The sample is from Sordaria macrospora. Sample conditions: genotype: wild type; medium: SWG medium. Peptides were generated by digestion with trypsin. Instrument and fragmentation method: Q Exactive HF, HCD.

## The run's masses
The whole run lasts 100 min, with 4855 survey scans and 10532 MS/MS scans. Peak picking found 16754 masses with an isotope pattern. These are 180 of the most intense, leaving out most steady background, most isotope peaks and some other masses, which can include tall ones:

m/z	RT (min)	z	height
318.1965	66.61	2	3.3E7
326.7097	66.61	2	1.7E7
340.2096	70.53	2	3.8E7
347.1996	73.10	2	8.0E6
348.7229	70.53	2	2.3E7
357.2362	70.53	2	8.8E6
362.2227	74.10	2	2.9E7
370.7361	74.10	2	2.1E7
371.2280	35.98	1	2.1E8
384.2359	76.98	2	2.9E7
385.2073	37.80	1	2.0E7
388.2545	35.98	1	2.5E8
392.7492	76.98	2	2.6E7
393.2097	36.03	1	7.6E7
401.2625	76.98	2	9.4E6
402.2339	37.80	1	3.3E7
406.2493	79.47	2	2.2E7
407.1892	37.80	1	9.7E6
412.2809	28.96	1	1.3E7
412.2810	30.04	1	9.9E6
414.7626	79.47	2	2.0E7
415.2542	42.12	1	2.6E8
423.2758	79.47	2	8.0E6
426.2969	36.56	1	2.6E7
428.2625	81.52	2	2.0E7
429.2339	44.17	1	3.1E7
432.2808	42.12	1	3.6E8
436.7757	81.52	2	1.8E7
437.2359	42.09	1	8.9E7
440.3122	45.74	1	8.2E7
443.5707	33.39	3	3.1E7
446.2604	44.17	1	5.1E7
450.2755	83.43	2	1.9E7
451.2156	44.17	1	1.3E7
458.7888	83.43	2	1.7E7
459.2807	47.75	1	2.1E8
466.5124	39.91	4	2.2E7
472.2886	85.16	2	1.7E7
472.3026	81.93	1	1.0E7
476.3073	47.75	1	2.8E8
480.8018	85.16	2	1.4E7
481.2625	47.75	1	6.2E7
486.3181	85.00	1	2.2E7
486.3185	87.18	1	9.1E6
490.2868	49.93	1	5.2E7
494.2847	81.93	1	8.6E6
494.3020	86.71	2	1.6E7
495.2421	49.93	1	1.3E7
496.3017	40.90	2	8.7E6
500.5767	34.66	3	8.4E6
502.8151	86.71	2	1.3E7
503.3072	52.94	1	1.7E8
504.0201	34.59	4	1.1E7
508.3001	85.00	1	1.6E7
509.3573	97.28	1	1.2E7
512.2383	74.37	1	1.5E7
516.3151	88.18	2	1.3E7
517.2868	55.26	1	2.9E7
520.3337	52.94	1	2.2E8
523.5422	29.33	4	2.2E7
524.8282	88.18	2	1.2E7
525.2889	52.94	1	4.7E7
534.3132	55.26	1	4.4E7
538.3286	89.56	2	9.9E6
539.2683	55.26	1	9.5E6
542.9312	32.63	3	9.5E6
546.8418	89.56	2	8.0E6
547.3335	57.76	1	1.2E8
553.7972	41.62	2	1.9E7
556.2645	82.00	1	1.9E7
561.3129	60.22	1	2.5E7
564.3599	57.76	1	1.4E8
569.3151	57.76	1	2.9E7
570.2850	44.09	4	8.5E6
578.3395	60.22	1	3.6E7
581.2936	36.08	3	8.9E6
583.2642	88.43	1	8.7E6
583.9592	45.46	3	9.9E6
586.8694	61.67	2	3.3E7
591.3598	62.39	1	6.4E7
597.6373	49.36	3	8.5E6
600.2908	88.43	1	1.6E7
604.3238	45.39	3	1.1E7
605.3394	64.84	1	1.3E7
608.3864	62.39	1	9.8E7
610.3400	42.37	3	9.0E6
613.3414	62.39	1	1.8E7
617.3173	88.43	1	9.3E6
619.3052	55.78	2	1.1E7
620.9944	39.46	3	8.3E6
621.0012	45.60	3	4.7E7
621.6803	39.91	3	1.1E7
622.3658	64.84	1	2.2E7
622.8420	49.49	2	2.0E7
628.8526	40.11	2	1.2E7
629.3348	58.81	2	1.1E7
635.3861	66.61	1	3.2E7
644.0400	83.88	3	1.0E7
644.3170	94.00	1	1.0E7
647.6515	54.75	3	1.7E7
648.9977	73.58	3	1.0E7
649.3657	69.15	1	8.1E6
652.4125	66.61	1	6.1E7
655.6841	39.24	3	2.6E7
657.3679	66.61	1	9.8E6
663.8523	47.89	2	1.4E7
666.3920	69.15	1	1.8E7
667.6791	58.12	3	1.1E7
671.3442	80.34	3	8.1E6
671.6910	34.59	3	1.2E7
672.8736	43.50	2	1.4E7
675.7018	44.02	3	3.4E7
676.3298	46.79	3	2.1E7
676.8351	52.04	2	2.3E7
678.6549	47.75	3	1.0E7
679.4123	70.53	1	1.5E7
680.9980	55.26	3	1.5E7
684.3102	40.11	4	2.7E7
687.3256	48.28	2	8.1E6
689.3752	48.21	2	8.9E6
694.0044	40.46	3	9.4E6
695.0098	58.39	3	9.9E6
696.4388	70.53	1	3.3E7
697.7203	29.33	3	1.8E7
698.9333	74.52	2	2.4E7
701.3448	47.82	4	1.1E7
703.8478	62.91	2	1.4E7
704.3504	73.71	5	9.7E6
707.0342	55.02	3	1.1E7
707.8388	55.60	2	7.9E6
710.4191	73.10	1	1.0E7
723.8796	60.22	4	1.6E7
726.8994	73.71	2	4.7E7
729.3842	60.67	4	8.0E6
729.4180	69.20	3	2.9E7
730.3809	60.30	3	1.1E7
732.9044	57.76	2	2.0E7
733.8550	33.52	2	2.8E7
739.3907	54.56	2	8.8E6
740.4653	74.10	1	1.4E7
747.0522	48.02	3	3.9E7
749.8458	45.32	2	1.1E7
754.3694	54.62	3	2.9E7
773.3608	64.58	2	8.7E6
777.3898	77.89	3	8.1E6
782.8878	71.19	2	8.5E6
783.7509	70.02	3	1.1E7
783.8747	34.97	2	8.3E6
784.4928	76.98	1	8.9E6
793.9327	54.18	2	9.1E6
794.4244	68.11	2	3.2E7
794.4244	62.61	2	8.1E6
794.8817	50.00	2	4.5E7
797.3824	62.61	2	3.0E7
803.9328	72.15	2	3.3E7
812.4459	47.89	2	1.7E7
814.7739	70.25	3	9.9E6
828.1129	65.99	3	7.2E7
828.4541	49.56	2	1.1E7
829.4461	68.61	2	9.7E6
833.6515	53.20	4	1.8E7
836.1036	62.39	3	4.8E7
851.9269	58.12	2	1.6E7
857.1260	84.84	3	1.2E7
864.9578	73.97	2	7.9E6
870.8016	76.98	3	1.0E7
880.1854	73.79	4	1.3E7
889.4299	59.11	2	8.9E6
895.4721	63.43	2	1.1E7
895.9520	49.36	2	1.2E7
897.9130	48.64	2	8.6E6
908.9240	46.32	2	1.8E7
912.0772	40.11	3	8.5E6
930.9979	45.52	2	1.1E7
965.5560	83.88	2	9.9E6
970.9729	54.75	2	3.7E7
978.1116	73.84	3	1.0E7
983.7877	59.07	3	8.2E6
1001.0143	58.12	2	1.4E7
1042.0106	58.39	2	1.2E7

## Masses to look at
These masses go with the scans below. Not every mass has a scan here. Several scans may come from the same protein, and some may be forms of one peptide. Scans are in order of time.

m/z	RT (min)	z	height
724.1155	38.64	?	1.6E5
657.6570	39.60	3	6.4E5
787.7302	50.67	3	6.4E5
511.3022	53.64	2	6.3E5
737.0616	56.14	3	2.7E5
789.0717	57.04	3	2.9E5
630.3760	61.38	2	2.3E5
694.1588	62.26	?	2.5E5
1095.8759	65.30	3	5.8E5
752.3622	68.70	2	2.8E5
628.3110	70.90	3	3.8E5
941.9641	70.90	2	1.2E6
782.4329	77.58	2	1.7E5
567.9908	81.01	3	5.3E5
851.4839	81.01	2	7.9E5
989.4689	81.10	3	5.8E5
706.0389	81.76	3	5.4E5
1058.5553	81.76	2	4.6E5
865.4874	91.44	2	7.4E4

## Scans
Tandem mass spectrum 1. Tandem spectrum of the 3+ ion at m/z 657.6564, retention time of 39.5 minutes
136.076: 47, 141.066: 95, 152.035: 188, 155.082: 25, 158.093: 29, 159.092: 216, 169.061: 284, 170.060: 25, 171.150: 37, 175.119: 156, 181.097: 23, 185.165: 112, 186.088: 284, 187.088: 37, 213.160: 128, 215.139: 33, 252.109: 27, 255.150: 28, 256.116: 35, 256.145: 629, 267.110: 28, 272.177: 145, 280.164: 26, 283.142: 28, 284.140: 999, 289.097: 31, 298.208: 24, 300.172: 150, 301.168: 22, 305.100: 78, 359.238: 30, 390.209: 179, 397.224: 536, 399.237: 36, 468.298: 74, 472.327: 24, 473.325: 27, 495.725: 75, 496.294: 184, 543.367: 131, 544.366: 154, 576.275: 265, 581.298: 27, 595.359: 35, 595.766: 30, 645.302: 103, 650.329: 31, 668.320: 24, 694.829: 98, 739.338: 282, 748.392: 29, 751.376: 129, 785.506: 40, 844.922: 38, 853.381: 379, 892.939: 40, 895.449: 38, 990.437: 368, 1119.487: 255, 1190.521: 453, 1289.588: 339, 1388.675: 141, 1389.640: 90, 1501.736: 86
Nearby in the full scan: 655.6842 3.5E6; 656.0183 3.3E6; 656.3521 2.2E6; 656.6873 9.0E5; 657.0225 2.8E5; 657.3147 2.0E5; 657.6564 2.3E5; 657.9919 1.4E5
Fragment assignments: 175.119 [y1 +R]; 390.209 [y4 +GSA]; 576.275 [y6 +GE]; 739.338 [y7 +Y]; 853.381 [y8 +N]; 990.437 [y9 +H]; 495.725 [y9²⁺]; 1119.487 [y10 +E]; 1190.521 [y11 +A]; 595.766 [y11²⁺]; 1289.588 [y12 +V]; 645.302 [y12²⁺]; 1388.675 [y13 +V]; 694.829 [y13²⁺]; 1501.736 [y14 +L]; 751.376 [y14²⁺]; 892.939 [y16²⁺ +PW]; 186.088 [b2 +GQ]; 283.142 [b3 +P]; 169.061 [b2-NH3]; 158.093 [a2]; 185.165 [internal LV-CO]; 213.160 [internal LV]; 252.109 [internal HN]; 256.145 [internal PW-CO]; 267.110 [internal EH]; 272.177 [internal WL-CO]; 284.140 [internal PW]; 300.172 [internal WL]; 397.224 [internal PWL]; 399.237 [internal WLV]; 496.294 [internal PWLV]; 595.359 [internal PWLVV]; 136.076 [Y immonium]; 159.092 [W immonium]
Sequence: GQPWLVVAEHNYGEGSAR picked at isotope +1
Conf.: 99%
Source protein: Aconitate hydratase, mitochondrial (SMACR_05601, A0A8S8ZDA9)

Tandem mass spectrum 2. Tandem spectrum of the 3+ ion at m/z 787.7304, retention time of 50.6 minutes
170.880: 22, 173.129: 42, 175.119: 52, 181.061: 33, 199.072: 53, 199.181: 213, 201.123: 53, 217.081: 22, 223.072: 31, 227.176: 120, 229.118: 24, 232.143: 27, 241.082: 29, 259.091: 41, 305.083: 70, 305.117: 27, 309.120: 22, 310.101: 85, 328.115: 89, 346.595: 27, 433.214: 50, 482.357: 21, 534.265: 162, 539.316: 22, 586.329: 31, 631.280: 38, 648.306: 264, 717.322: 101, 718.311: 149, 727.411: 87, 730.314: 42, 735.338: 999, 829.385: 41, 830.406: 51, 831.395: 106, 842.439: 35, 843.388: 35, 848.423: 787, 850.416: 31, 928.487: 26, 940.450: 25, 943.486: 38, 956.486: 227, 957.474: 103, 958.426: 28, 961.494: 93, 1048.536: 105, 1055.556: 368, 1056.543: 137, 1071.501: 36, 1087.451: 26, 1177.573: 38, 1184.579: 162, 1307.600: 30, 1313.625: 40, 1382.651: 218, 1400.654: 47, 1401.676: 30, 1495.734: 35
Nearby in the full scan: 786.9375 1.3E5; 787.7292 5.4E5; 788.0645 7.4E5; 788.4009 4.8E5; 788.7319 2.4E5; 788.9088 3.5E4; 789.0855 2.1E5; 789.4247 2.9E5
Fragment assignments: 175.119 [y1 +R]; 232.143 [y2 +G]; 433.214 [y4 +NS]; 534.265 [y5 +T]; 648.306 [y6 +N]; 735.338 [y7 +S]; 848.423 [y8 +L]; 961.494 [y9 +L]; 1048.536 [y10 +S]; 1177.573 [y11 +E]; 227.176 [b2 +IL]; 727.411 [b6]; 842.439 [b7 +D]; 956.486 [b8 +N]; 1055.556 [b9 +V]; 1184.579 [b10 +E]; 1313.625 [b11 +E]; 1400.654 [b12 +S]; 631.280 [y6-NH3]; 717.322 [y7-H2O]; 718.311 [y7-NH3]; 830.406 [y8-H2O]; 831.395 [y8-NH3]; 943.486 [y9-H2O]; 1382.651 [b12-H2O]; 1495.734 [b13-H2O]; 199.181 [a2]; 928.487 [a8]; 173.129 [internal SL-CO]; 199.072 [internal ES-H2O]; 201.123 [internal SL]; 217.081 [internal ES]; 229.118 [internal LD]; 241.082 [internal EE-H2O]; 259.091 [internal EE]
Sequence: ILYSHLDNVEESLLSNTNSGR
Conf.: 99%
Source protein: Aconitate hydratase, mitochondrial (SMACR_05601, A0A8S8ZDA9)

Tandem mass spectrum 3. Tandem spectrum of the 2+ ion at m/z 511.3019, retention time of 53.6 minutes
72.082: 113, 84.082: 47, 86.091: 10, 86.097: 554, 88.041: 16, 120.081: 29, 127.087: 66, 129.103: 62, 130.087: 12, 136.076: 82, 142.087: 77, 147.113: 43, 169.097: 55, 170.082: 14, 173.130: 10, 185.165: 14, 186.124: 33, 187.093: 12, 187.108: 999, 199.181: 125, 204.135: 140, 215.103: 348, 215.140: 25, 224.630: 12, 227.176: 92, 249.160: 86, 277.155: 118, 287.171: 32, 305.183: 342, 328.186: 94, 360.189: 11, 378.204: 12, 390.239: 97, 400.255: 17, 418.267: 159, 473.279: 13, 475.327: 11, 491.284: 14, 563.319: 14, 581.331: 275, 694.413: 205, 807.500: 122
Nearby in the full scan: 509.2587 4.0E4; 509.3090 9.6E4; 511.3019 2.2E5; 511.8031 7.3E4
Fragment assignments: 147.113 [y1 +K]; 204.135 [y2 +G]; 305.183 [y3 +T]; 418.267 [y4 +L]; 581.331 [y5 +Y]; 694.413 [y6 +L]; 807.500 [y7 +I]; 215.103 [b2 +DV]; 328.186 [b3 +I]; 129.103 [y1-H2O]; 130.087 [y1-NH3]; 186.124 [y2-H2O]; 287.171 [y3-H2O]; 400.255 [y4-H2O]; 563.319 [y5-H2O]; 88.041 [a1]; 187.108 [a2]; 199.181 [internal IL-CO]; 215.140 [internal LT]; 227.176 [internal IL]; 249.160 [internal LY-CO]; 277.155 [internal LY]; 378.204 [internal YLT]; 390.239 [internal ILY]; 491.284 [internal LYLT]; 72.082 [V immonium]; 84.082 [K-NH3 immonium]; 86.097 [L/I immonium]; 136.076 [Y immonium]
Sequence: DVILYLTGK
Conf.: 99%
Source protein: Aconitate hydratase, mitochondrial (SMACR_05601, A0A8S8ZDA9)

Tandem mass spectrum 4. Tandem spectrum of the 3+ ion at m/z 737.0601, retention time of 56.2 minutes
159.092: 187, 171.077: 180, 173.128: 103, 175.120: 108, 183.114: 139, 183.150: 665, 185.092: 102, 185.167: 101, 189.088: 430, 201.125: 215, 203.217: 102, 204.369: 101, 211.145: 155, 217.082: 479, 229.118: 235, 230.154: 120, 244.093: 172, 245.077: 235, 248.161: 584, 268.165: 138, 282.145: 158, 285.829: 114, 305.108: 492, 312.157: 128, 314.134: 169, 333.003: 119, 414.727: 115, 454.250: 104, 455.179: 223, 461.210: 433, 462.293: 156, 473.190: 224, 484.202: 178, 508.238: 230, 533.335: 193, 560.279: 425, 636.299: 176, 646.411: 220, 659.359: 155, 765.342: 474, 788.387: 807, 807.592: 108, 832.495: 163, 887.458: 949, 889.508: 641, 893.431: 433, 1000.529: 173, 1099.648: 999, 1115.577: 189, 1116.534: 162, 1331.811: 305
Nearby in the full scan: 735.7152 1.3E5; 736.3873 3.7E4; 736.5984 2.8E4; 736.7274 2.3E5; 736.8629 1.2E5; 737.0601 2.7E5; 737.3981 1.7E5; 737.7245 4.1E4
Fragment assignments: 248.161 [y2 +TK]; 462.293 [y4 +TL]; 533.335 [y5 +A]; 646.411 [y6 +L]; 832.495 [y7 +W]; 889.508 [y8 +G]; 1099.648 [y10 +PI]; 217.082 [b2 +TD]; 314.134 [b3 +P]; 230.154 [y2-H2O]; 189.088 [a2]; 268.165 [internal PIG]; 282.145 [internal PPS]; 484.202 [internal PEQE]; 508.238 [internal PPSPE]; 636.299 [internal PPSPEQ]; 159.092 [W immonium]
Sequence: TDPPSPEQEKPIGWLATLTK picked at isotope +1
Conf.: 90%
Source protein: Helicase-like protein (SMACR_05247, A0A8S8ZWK9)

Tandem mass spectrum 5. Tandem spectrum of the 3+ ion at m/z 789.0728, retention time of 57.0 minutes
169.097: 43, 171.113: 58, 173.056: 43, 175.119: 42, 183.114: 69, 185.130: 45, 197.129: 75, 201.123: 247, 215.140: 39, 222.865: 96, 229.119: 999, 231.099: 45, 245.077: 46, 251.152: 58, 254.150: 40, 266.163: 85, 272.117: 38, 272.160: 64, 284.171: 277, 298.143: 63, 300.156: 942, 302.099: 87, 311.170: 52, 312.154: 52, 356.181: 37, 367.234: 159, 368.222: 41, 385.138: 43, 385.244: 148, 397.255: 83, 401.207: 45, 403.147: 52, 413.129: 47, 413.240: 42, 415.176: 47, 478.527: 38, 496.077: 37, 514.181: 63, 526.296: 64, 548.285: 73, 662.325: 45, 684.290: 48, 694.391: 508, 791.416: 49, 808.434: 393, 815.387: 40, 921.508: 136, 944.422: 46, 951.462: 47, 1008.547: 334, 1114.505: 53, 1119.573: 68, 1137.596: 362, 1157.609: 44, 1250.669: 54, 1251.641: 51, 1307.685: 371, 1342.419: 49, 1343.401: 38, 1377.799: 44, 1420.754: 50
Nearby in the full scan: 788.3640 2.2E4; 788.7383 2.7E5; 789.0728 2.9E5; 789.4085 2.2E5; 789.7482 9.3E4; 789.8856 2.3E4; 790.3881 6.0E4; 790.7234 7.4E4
Fragment assignments: 284.171 [y2 +HK]; 397.255 [y3 +I]; 526.296 [y4 +E]; 694.391 [y6 +PA]; 808.434 [y7 +N]; 921.508 [y8 +I]; 1008.547 [y9 +S]; 1137.596 [y10 +E]; 1250.669 [y11 +I]; 1307.685 [y12 +G]; 1420.754 [y13 +L]; 229.119 [b2 +LD]; 300.156 [b3 +A]; 413.240 [b4 +I]; 815.387 [b8]; 944.422 [b9 +E]; 1114.505 [b11 +LG]; 266.163 [y2-H2O]; 791.416 [y7-NH3]; 1119.573 [y10-H2O]; 201.123 [a2]; 272.160 [a3]; 385.244 [a4]; 169.097 [internal PA]; 171.113 [internal LG]; 173.056 [internal GD]; 185.130 [internal AI]; 197.129 [internal IT-H2O]; 215.140 [internal IT]; 231.099 [internal TE]; 245.077 [internal DE]; 251.152 [internal IH]; 302.099 [internal EGD]; 403.147 [internal TEGD]; 548.285 [internal PAEIH]
Sequence: LDAITEGDELGIESINPAEIHK picked at isotope +1
Conf.: 99%
Source protein: Helicase-like protein (SMACR_05247, A0A8S8ZWK9)

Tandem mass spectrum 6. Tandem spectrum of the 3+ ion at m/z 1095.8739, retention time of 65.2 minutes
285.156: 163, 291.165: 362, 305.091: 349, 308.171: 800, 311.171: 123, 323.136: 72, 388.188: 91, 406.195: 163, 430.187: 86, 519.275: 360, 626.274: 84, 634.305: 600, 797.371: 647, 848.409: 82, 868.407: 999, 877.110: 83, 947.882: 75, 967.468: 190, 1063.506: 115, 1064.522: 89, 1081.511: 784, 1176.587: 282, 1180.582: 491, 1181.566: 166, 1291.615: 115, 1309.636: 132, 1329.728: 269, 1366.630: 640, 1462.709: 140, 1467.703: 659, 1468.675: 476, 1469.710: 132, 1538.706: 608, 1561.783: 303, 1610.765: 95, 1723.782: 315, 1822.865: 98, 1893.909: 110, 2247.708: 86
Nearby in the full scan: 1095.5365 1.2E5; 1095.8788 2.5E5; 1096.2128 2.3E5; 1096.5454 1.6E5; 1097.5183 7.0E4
Fragment assignments: 291.165 [y3 +GSK]; 406.195 [y4 +D]; 634.305 [y6 +DL]; 797.371 [y7 +Y]; 868.407 [y8 +A]; 967.468 [y9 +V]; 1081.511 [y10 +N]; 1180.582 [y11 +V]; 1309.636 [y12 +E]; 1366.630 [y13 +G]; 1467.703 [y14 +T]; 1538.706 [y15 +A]; 1723.782 [y17 +NA]; 1822.865 [y18 +V]; 1893.909 [y19 +A]; 308.171 [b3 +GHL]; 519.275 [b5 +PN]; 848.409 [b8 +ISE]; 1063.506 [b10 +NT]; 1176.587 [b11 +L]; 1462.709 [b14 +NTA]; 1561.783 [b15 +V]; 388.188 [y4-H2O]; 1291.615 [y12-H2O]; 285.156 [internal AVN]
Sequence: GHLPNISENTLNTAVNAATGEVNVAYDLDGSK picked at isotope +1
Conf.: 95%
Source protein: Aconitate hydratase, mitochondrial (SMACR_05601, A0A8S8ZDA9)

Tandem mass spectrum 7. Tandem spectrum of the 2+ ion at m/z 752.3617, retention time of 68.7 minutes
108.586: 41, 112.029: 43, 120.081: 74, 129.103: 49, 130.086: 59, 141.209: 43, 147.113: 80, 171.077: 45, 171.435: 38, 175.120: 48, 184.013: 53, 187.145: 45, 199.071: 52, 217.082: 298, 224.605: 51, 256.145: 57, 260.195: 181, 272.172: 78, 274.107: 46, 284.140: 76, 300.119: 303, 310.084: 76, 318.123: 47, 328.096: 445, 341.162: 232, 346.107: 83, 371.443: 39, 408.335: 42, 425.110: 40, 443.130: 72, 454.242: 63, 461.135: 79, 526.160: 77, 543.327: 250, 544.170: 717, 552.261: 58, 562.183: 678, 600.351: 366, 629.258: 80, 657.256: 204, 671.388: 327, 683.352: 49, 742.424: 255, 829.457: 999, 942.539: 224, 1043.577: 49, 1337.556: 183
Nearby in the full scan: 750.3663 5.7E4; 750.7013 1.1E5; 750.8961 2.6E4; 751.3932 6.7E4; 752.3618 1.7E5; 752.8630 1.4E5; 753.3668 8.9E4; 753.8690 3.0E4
Fragment assignments: 147.113 [y1 +K]; 260.195 [y2 +L]; 543.327 [y4 +PW]; 600.351 [y5 +G]; 671.388 [y6 +A]; 742.424 [y7 +A]; 829.457 [y8 +S]; 942.539 [y9 +I]; 1043.577 [y10 +T]; 346.107 [b3 +C[Pyro-carbamidomethyl]TT]; 461.135 [b4 +D]; 562.183 [b5 +T]; 129.103 [y1-H2O]; 130.086 [y1-NH3]; 328.096 [b3-H2O]; 544.170 [b5-H2O]; 657.256 [b6-H2O]; 199.071 [internal TD-H2O]; 217.082 [internal TD]; 256.145 [internal PW-CO]; 284.140 [internal PW]; 341.162 [internal GPW]; 454.242 [internal GPWL]
Sequence: C[Pyro-carbamidomethyl]TTDTISAAGPWLK
Conf.: 70%
Source protein: Aconitate hydratase, mitochondrial (SMACR_05601, A0A8S8ZDA9), if the peptide is right

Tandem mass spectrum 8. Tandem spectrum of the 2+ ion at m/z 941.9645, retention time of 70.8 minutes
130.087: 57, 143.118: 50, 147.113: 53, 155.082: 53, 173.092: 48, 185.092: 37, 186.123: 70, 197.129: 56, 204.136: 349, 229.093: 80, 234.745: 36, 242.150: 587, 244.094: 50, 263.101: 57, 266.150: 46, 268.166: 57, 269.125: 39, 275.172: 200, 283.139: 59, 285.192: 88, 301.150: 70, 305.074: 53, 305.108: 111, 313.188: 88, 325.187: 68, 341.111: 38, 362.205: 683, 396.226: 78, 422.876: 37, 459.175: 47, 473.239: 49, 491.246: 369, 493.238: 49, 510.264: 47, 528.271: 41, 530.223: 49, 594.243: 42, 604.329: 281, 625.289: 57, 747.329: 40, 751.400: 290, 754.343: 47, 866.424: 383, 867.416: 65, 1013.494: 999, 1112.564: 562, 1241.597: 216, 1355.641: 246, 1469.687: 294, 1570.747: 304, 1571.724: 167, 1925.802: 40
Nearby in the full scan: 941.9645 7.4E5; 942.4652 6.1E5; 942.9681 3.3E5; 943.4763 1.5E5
Fragment assignments: 147.113 [y1 +K]; 204.136 [y2 +G]; 275.172 [y3 +A]; 362.205 [y4 +S]; 491.246 [y5 +E]; 604.329 [y6 +L]; 751.400 [y7 +F]; 866.424 [y8 +D]; 1013.494 [y9 +F]; 1112.564 [y10 +V]; 1241.597 [y11 +E]; 1355.641 [y12 +N]; 1469.687 [y13 +N]; 1570.747 [y14 +T]; 242.150 [b3 +AGI]; 313.188 [b4 +A]; 528.271 [b6 +TN]; 130.087 [y1-NH3]; 186.123 [y2-H2O]; 473.239 [y5-H2O]; 396.226 [b5-H2O]; 510.264 [b6-H2O]; 625.289 [b7-NH3]; 754.343 [b8-NH3]; 285.192 [a4]; 155.082 [internal AT-H2O]; 173.092 [internal AT]; 229.093 [internal NN]; 244.094 [internal NE]; 263.101 [internal FD]
Sequence: AGIATNNEVFDFLESAGK
Conf.: 99%
Source protein: Aconitate hydratase, mitochondrial (SMACR_05601, A0A8S8ZDA9)

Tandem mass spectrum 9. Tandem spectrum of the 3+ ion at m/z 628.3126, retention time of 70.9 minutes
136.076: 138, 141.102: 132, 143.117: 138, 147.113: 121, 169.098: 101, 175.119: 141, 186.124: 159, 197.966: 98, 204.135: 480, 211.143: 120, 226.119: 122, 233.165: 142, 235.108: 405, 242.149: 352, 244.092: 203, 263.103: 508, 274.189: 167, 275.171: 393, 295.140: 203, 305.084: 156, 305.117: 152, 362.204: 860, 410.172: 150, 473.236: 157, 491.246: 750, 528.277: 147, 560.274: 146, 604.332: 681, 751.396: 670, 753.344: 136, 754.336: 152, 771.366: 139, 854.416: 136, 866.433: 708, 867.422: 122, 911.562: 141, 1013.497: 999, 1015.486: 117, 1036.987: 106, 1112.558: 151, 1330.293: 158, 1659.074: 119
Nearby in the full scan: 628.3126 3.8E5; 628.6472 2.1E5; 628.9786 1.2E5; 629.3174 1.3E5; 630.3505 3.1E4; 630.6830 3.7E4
Same neutral mass as scan 8, in a different charge state and at about the same time. The peaks in common include scan 8's y3, y4, y5, y6, y7, y8, y9 and y10.
Fragment assignments: 147.113 [y1 +K]; 204.135 [y2 +G]; 275.171 [y3 +A]; 362.204 [y4 +S]; 491.246 [y5 +E]; 604.332 [y6 +L]; 751.396 [y7 +F]; 866.433 [y8 +D]; 1013.497 [y9 +F]; 1112.558 [y10 +V]; 242.149 [b3 +AGI]; 528.277 [b6 +ATN]; 771.366 [b8 +NE]; 186.124 [y2-H2O]; 473.236 [y5-H2O]; 753.344 [b8-H2O]; 754.336 [b8-NH3]; 235.108 [internal FD-CO]; 244.092 [internal NE]; 263.103 [internal FD]; 410.172 [internal FDF]
Sequence: AGIATNNEVFDFLESAGK
Conf.: 99%
Source protein: Aconitate hydratase, mitochondrial (SMACR_05601, A0A8S8ZDA9)

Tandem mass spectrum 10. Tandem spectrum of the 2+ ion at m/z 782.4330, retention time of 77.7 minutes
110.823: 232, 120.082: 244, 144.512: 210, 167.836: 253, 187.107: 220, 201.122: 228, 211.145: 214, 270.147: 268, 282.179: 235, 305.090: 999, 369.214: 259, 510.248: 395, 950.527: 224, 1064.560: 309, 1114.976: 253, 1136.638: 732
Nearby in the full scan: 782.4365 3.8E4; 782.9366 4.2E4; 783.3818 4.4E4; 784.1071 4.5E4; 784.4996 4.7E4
Fragment assignments: 950.527 [y8]; 1064.560 [y9 +N]; 201.122 [b2 +VT]; 270.147 [b3-H2O]; 369.214 [b4-H2O]
Sequence: VTSVINYVLDLAEK
Conf.: 60%
Source protein: CDC24 protein (SMACR_07448, A0A8S8ZQF7), if the peptide is right

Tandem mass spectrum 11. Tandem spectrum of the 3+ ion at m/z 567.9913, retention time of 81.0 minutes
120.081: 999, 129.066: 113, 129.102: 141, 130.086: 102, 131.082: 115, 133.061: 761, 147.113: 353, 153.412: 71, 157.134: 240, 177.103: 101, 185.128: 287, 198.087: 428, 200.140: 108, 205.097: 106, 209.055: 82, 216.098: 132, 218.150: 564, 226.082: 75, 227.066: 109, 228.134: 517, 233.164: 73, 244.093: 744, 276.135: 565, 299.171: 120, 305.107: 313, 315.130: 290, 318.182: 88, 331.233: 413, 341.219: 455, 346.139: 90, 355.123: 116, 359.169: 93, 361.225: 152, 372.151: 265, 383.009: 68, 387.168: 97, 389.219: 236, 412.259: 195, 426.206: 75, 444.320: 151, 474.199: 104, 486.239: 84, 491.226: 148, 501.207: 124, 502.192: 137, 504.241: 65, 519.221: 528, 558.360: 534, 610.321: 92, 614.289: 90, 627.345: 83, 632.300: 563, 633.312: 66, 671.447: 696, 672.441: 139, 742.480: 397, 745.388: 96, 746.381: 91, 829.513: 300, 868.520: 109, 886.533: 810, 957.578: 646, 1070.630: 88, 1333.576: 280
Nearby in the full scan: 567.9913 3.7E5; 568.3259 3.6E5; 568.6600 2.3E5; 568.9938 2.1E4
Fragment assignments: 147.113 [y1 +K]; 218.150 [y2 +A]; 331.233 [y3 +L]; 444.320 [y4 +L]; 558.360 [y5 +N]; 671.447 [y6 +L]; 742.480 [y7 +A]; 829.513 [y8 +S]; 886.533 [y9 +G]; 957.578 [y10 +A]; 244.093 [b2 +DQ]; 315.130 [b3 +A]; 372.151 [b4 +G]; 519.221 [b5 +F]; 632.300 [b6 +I]; 745.388 [b7 +L]; 129.102 [y1-H2O]; 130.086 [y1-NH3]; 200.140 [y2-H2O]; 868.520 [y9-H2O]; 226.082 [b2-H2O]; 227.066 [b2-NH3]; 355.123 [b4-NH3]; 501.207 [b5-H2O]; 502.192 [b5-NH3]; 614.289 [b6-H2O]; 216.098 [a2]; 491.226 [a5]; 129.066 [internal AG]; 157.134 [internal LA-CO]; 177.103 [internal GF-CO]; 185.128 [internal LA]; 205.097 [internal GF]; 228.134 [internal LN]; 276.135 [internal AGF]; 299.171 [internal ALN]; 318.182 [internal GFI]; 341.219 [internal LNL]; 389.219 [internal AGFI]; 120.081 [F immonium]
Sequence: DQAGFILAGSALNLLAK
Conf.: 99%
Source protein: Aconitate hydratase, mitochondrial (SMACR_05601, A0A8S8ZDA9)

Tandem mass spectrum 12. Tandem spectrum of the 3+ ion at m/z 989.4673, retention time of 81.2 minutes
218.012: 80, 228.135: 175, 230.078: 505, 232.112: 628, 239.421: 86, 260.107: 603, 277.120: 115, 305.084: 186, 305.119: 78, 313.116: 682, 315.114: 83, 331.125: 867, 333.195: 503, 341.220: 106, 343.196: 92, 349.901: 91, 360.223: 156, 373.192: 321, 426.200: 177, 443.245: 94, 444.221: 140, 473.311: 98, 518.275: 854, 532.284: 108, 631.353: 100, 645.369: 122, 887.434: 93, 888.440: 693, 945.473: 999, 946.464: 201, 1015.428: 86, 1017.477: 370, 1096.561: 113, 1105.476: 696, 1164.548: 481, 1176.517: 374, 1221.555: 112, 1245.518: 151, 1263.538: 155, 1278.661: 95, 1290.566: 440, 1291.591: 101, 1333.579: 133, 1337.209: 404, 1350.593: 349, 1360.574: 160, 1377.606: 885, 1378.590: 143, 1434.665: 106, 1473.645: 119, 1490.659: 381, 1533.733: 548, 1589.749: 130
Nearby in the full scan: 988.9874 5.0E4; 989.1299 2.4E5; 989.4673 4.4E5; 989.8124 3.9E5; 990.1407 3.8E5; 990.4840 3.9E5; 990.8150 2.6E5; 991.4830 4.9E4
Fragment assignments: 333.195 [y2 +WK]; 518.275 [y4 +GQ]; 631.353 [y5 +I]; 888.440 [y7 +PC[Carbamidomethyl]]; 945.473 [y8 +G]; 1105.476 [y9 +C[Carbamidomethyl]]; 1176.517 [y10 +A]; 1290.566 [y11 +N]; 1377.606 [y12 +S]; 1490.659 [y13 +L]; 1589.749 [y14 +V]; 230.078 [b2 +DN]; 331.125 [b3 +T]; 1263.538 [b12]; 444.221 [y3-NH3]; 1360.574 [y12-NH3]; 1473.645 [y13-NH3]; 313.116 [b3-H2O]; 426.200 [b4-H2O]; 1245.518 [b12-H2O]; 228.135 [internal GGI]; 277.120 [internal FE]; 315.114 [internal C[Carbamidomethyl]GP]; 343.196 [internal TLQ]
Sequence: DNTLQTFEEAGGIVLSNAC[Carbamidomethyl]GPC[Carbamidomethyl]IGQWK picked at isotope +1
Conf.: 98%
Source protein: Aconitate hydratase, mitochondrial (SMACR_05601, A0A8S8ZDA9)

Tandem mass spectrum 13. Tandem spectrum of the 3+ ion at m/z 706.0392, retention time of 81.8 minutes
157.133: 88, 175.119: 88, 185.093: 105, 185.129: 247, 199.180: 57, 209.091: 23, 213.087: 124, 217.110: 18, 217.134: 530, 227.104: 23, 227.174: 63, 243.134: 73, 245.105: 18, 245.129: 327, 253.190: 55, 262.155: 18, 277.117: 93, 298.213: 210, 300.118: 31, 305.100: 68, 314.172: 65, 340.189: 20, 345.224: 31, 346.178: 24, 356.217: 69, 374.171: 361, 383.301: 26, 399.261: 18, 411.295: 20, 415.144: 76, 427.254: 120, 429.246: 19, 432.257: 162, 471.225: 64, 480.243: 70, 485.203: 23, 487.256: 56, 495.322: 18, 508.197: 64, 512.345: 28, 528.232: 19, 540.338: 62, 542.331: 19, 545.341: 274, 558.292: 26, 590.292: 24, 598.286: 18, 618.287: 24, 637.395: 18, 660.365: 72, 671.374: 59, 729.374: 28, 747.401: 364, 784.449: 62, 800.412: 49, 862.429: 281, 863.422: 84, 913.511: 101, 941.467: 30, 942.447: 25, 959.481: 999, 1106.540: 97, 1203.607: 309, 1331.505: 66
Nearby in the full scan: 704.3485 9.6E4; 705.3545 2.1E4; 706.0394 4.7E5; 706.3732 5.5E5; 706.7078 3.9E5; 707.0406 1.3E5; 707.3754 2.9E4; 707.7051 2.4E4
Fragment assignments: 175.119 [y1 +R]; 345.224 [y3 +GL]; 432.257 [y4 +S]; 545.341 [y5 +L]; 660.365 [y6 +D]; 747.401 [y7 +S]; 862.429 [y8 +D]; 959.481 [y9 +P]; 480.243 [y9²⁺]; 1106.540 [y10 +F]; 1203.607 [y11 +P]; 185.129 [b2 +LA]; 298.213 [b3 +L]; 411.295 [b4 +L]; 540.338 [b5 +E]; 637.395 [b6 +P]; 913.511 [b8 +FE]; 941.467 [y9-H2O]; 942.447 [y9-NH3]; 157.133 [a2]; 383.301 [a4]; 512.345 [a5]; 185.093 [internal PD-CO]; 199.180 [internal LL-CO]; 209.091 [internal EP-H2O]; 213.087 [internal PD]; 217.134 [internal PF-CO]; 227.104 [internal EP]; 227.174 [internal LL]; 243.134 [internal LE]; 245.129 [internal PF]; 277.117 [internal FE]; 300.118 [internal PDS]; 340.189 [internal LEP]; 356.217 [internal LLE]; 374.171 [internal EPF]; 415.144 [internal PDSD]; 427.254 [internal ALLE]; 471.225 [internal PFEP]; 487.256 [internal LEPF]; 528.232 [internal PDSDL]
Sequence: LALLEPFEPFPDSDLSGLR
Conf.: 99%
Source protein: Aconitate hydratase, mitochondrial (SMACR_05601, A0A8S8ZDA9)

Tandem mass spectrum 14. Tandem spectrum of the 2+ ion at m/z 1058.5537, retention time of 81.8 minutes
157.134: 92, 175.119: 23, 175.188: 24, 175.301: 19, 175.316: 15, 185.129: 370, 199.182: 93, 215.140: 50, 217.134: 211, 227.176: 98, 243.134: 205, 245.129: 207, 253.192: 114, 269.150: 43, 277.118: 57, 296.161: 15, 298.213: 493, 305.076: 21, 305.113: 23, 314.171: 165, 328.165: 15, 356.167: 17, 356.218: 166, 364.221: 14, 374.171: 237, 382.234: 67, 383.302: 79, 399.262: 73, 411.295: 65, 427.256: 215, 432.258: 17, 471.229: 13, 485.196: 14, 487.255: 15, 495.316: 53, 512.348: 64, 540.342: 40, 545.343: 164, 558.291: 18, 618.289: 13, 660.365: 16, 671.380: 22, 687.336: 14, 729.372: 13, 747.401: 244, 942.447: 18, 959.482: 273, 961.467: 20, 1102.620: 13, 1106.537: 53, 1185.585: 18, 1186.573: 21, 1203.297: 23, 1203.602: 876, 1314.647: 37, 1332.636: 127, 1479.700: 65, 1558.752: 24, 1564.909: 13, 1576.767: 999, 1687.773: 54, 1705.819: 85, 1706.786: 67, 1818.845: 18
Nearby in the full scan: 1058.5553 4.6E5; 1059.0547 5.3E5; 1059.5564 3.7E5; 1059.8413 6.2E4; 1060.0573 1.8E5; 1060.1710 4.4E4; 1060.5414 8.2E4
Same neutral mass as scan 13, at another charge and at about the same time. Recurring here: scan 13's y1, y4, y5, y6, y7, y9, y10 and y11.
Fragment assignments: 175.119 [y1 +R]; 432.258 [y4 +SGL]; 545.343 [y5 +L]; 660.365 [y6 +D]; 747.401 [y7 +S]; 959.482 [y9 +PD]; 1106.537 [y10 +F]; 1203.602 [y11 +P]; 1332.636 [y12 +E]; 1479.700 [y13 +F]; 1576.767 [y14 +P]; 1705.819 [y15 +E]; 185.129 [b2 +LA]; 298.213 [b3 +L]; 411.295 [b4 +L]; 540.342 [b5 +E]; 942.447 [y9-NH3]; 1185.585 [y11-H2O]; 1186.573 [y11-NH3]; 1314.647 [y12-H2O]; 1558.752 [y14-H2O]; 1687.773 [y15-H2O]; 157.134 [a2]; 383.302 [a4]; 512.348 [a5]; 199.182 [internal LL-CO]; 215.140 [internal LE-CO]; 217.134 [internal PF-CO]; 227.176 [internal LL]; 243.134 [internal LE]; 245.129 [internal PF]; 277.118 [internal FE]; 356.218 [internal LLE]; 374.171 [internal EPF]; 427.256 [internal ALLE]; 487.255 [internal LEPF]; 618.289 [internal PFEPF]
Sequence: LALLEPFEPFPDSDLSGLR
Conf.: 99%
Source protein: Aconitate hydratase, mitochondrial (SMACR_05601, A0A8S8ZDA9)

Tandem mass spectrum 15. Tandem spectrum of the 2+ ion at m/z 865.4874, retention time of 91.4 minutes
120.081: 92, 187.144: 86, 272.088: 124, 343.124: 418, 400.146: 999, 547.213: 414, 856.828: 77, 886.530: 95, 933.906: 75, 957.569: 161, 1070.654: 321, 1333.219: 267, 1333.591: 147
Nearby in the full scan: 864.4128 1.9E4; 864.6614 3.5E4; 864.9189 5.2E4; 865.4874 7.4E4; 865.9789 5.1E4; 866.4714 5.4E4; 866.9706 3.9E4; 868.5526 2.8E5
Fragment assignments: 886.530 [y9]; 957.569 [y10 +A]; 1070.654 [y11 +L]; 272.088 [b2 +[Formyl]-DQ]; 343.124 [b3 +A]; 400.146 [b4 +G]; 547.213 [b5 +F]; 120.081 [F immonium]
Sequence: [Formyl]-DQAGFILAGSALNLLAK
Conf.: 40%
Source protein: Aconitate hydratase, mitochondrial (SMACR_05601, A0A8S8ZDA9), if the peptide is right

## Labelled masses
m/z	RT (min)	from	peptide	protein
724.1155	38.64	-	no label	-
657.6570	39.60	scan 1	GQPWLVVAEHNYGEGSAR picked at isotope +1	Aconitate hydratase, mitochondrial (A0A8S8ZDA9)
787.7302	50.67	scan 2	ILYSHLDNVEESLLSNTNSGR	Aconitate hydratase, mitochondrial (A0A8S8ZDA9)
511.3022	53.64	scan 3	DVILYLTGK	Aconitate hydratase, mitochondrial (A0A8S8ZDA9)
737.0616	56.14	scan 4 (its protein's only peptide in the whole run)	TDPPSPEQEKPIGWLATLTK picked at isotope +1	Helicase-like protein (A0A8S8ZWK9) (rests on one peptide)
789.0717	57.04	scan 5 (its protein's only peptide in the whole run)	LDAITEGDELGIESINPAEIHK picked at isotope +1	Helicase-like protein (A0A8S8ZWK9) (rests on one peptide)
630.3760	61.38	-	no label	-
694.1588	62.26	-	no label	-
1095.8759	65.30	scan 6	GHLPNISENTLNTAVNAATGEVNVAYDLDGSK picked at isotope +1	Aconitate hydratase, mitochondrial (A0A8S8ZDA9)
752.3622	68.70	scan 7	C[Pyro-carbamidomethyl]TTDTISAAGPWLK (uncertain)	Aconitate hydratase, mitochondrial (A0A8S8ZDA9), if the peptide is right
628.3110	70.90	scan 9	AGIATNNEVFDFLESAGK	Aconitate hydratase, mitochondrial (A0A8S8ZDA9)
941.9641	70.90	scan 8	AGIATNNEVFDFLESAGK	Aconitate hydratase, mitochondrial (A0A8S8ZDA9)
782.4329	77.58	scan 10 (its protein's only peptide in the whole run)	VTSVINYVLDLAEK (uncertain)	CDC24 protein (A0A8S8ZQF7), if the peptide is right (rests on one peptide)
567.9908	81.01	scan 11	DQAGFILAGSALNLLAK	Aconitate hydratase, mitochondrial (A0A8S8ZDA9)
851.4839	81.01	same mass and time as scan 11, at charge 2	DQAGFILAGSALNLLAK	Aconitate hydratase, mitochondrial (A0A8S8ZDA9)
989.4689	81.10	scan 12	DNTLQTFEEAGGIVLSNAC[Carbamidomethyl]GPC[Carbamidomethyl]IGQWK picked at isotope +1	Aconitate hydratase, mitochondrial (A0A8S8ZDA9)
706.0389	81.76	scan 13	LALLEPFEPFPDSDLSGLR	Aconitate hydratase, mitochondrial (A0A8S8ZDA9)
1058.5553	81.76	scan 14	LALLEPFEPFPDSDLSGLR	Aconitate hydratase, mitochondrial (A0A8S8ZDA9)
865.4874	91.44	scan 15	[Formyl]-DQAGFILAGSALNLLAK (only a guess)	Aconitate hydratase, mitochondrial (A0A8S8ZDA9), if the peptide is right

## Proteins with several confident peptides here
- Scans 1, 2, 3, 6, 8, 9, 11, 12, 13 and 14: 8 peptides of Aconitate hydratase, mitochondrial (SMACR_05601, A0A8S8ZDA9). These scans cover residues 75-95, 156-173, 260-268, 455-481, 592-610, 635-666, 680-697 and 791-807 of its 809 residues. Scans 7 and 15 may belong here too.
- Scans 4 and 5: 2 peptides of Helicase-like protein (SMACR_05247, A0A8S8ZWK9). These scans cover residues 291-312 and 340-359 of its 940 residues.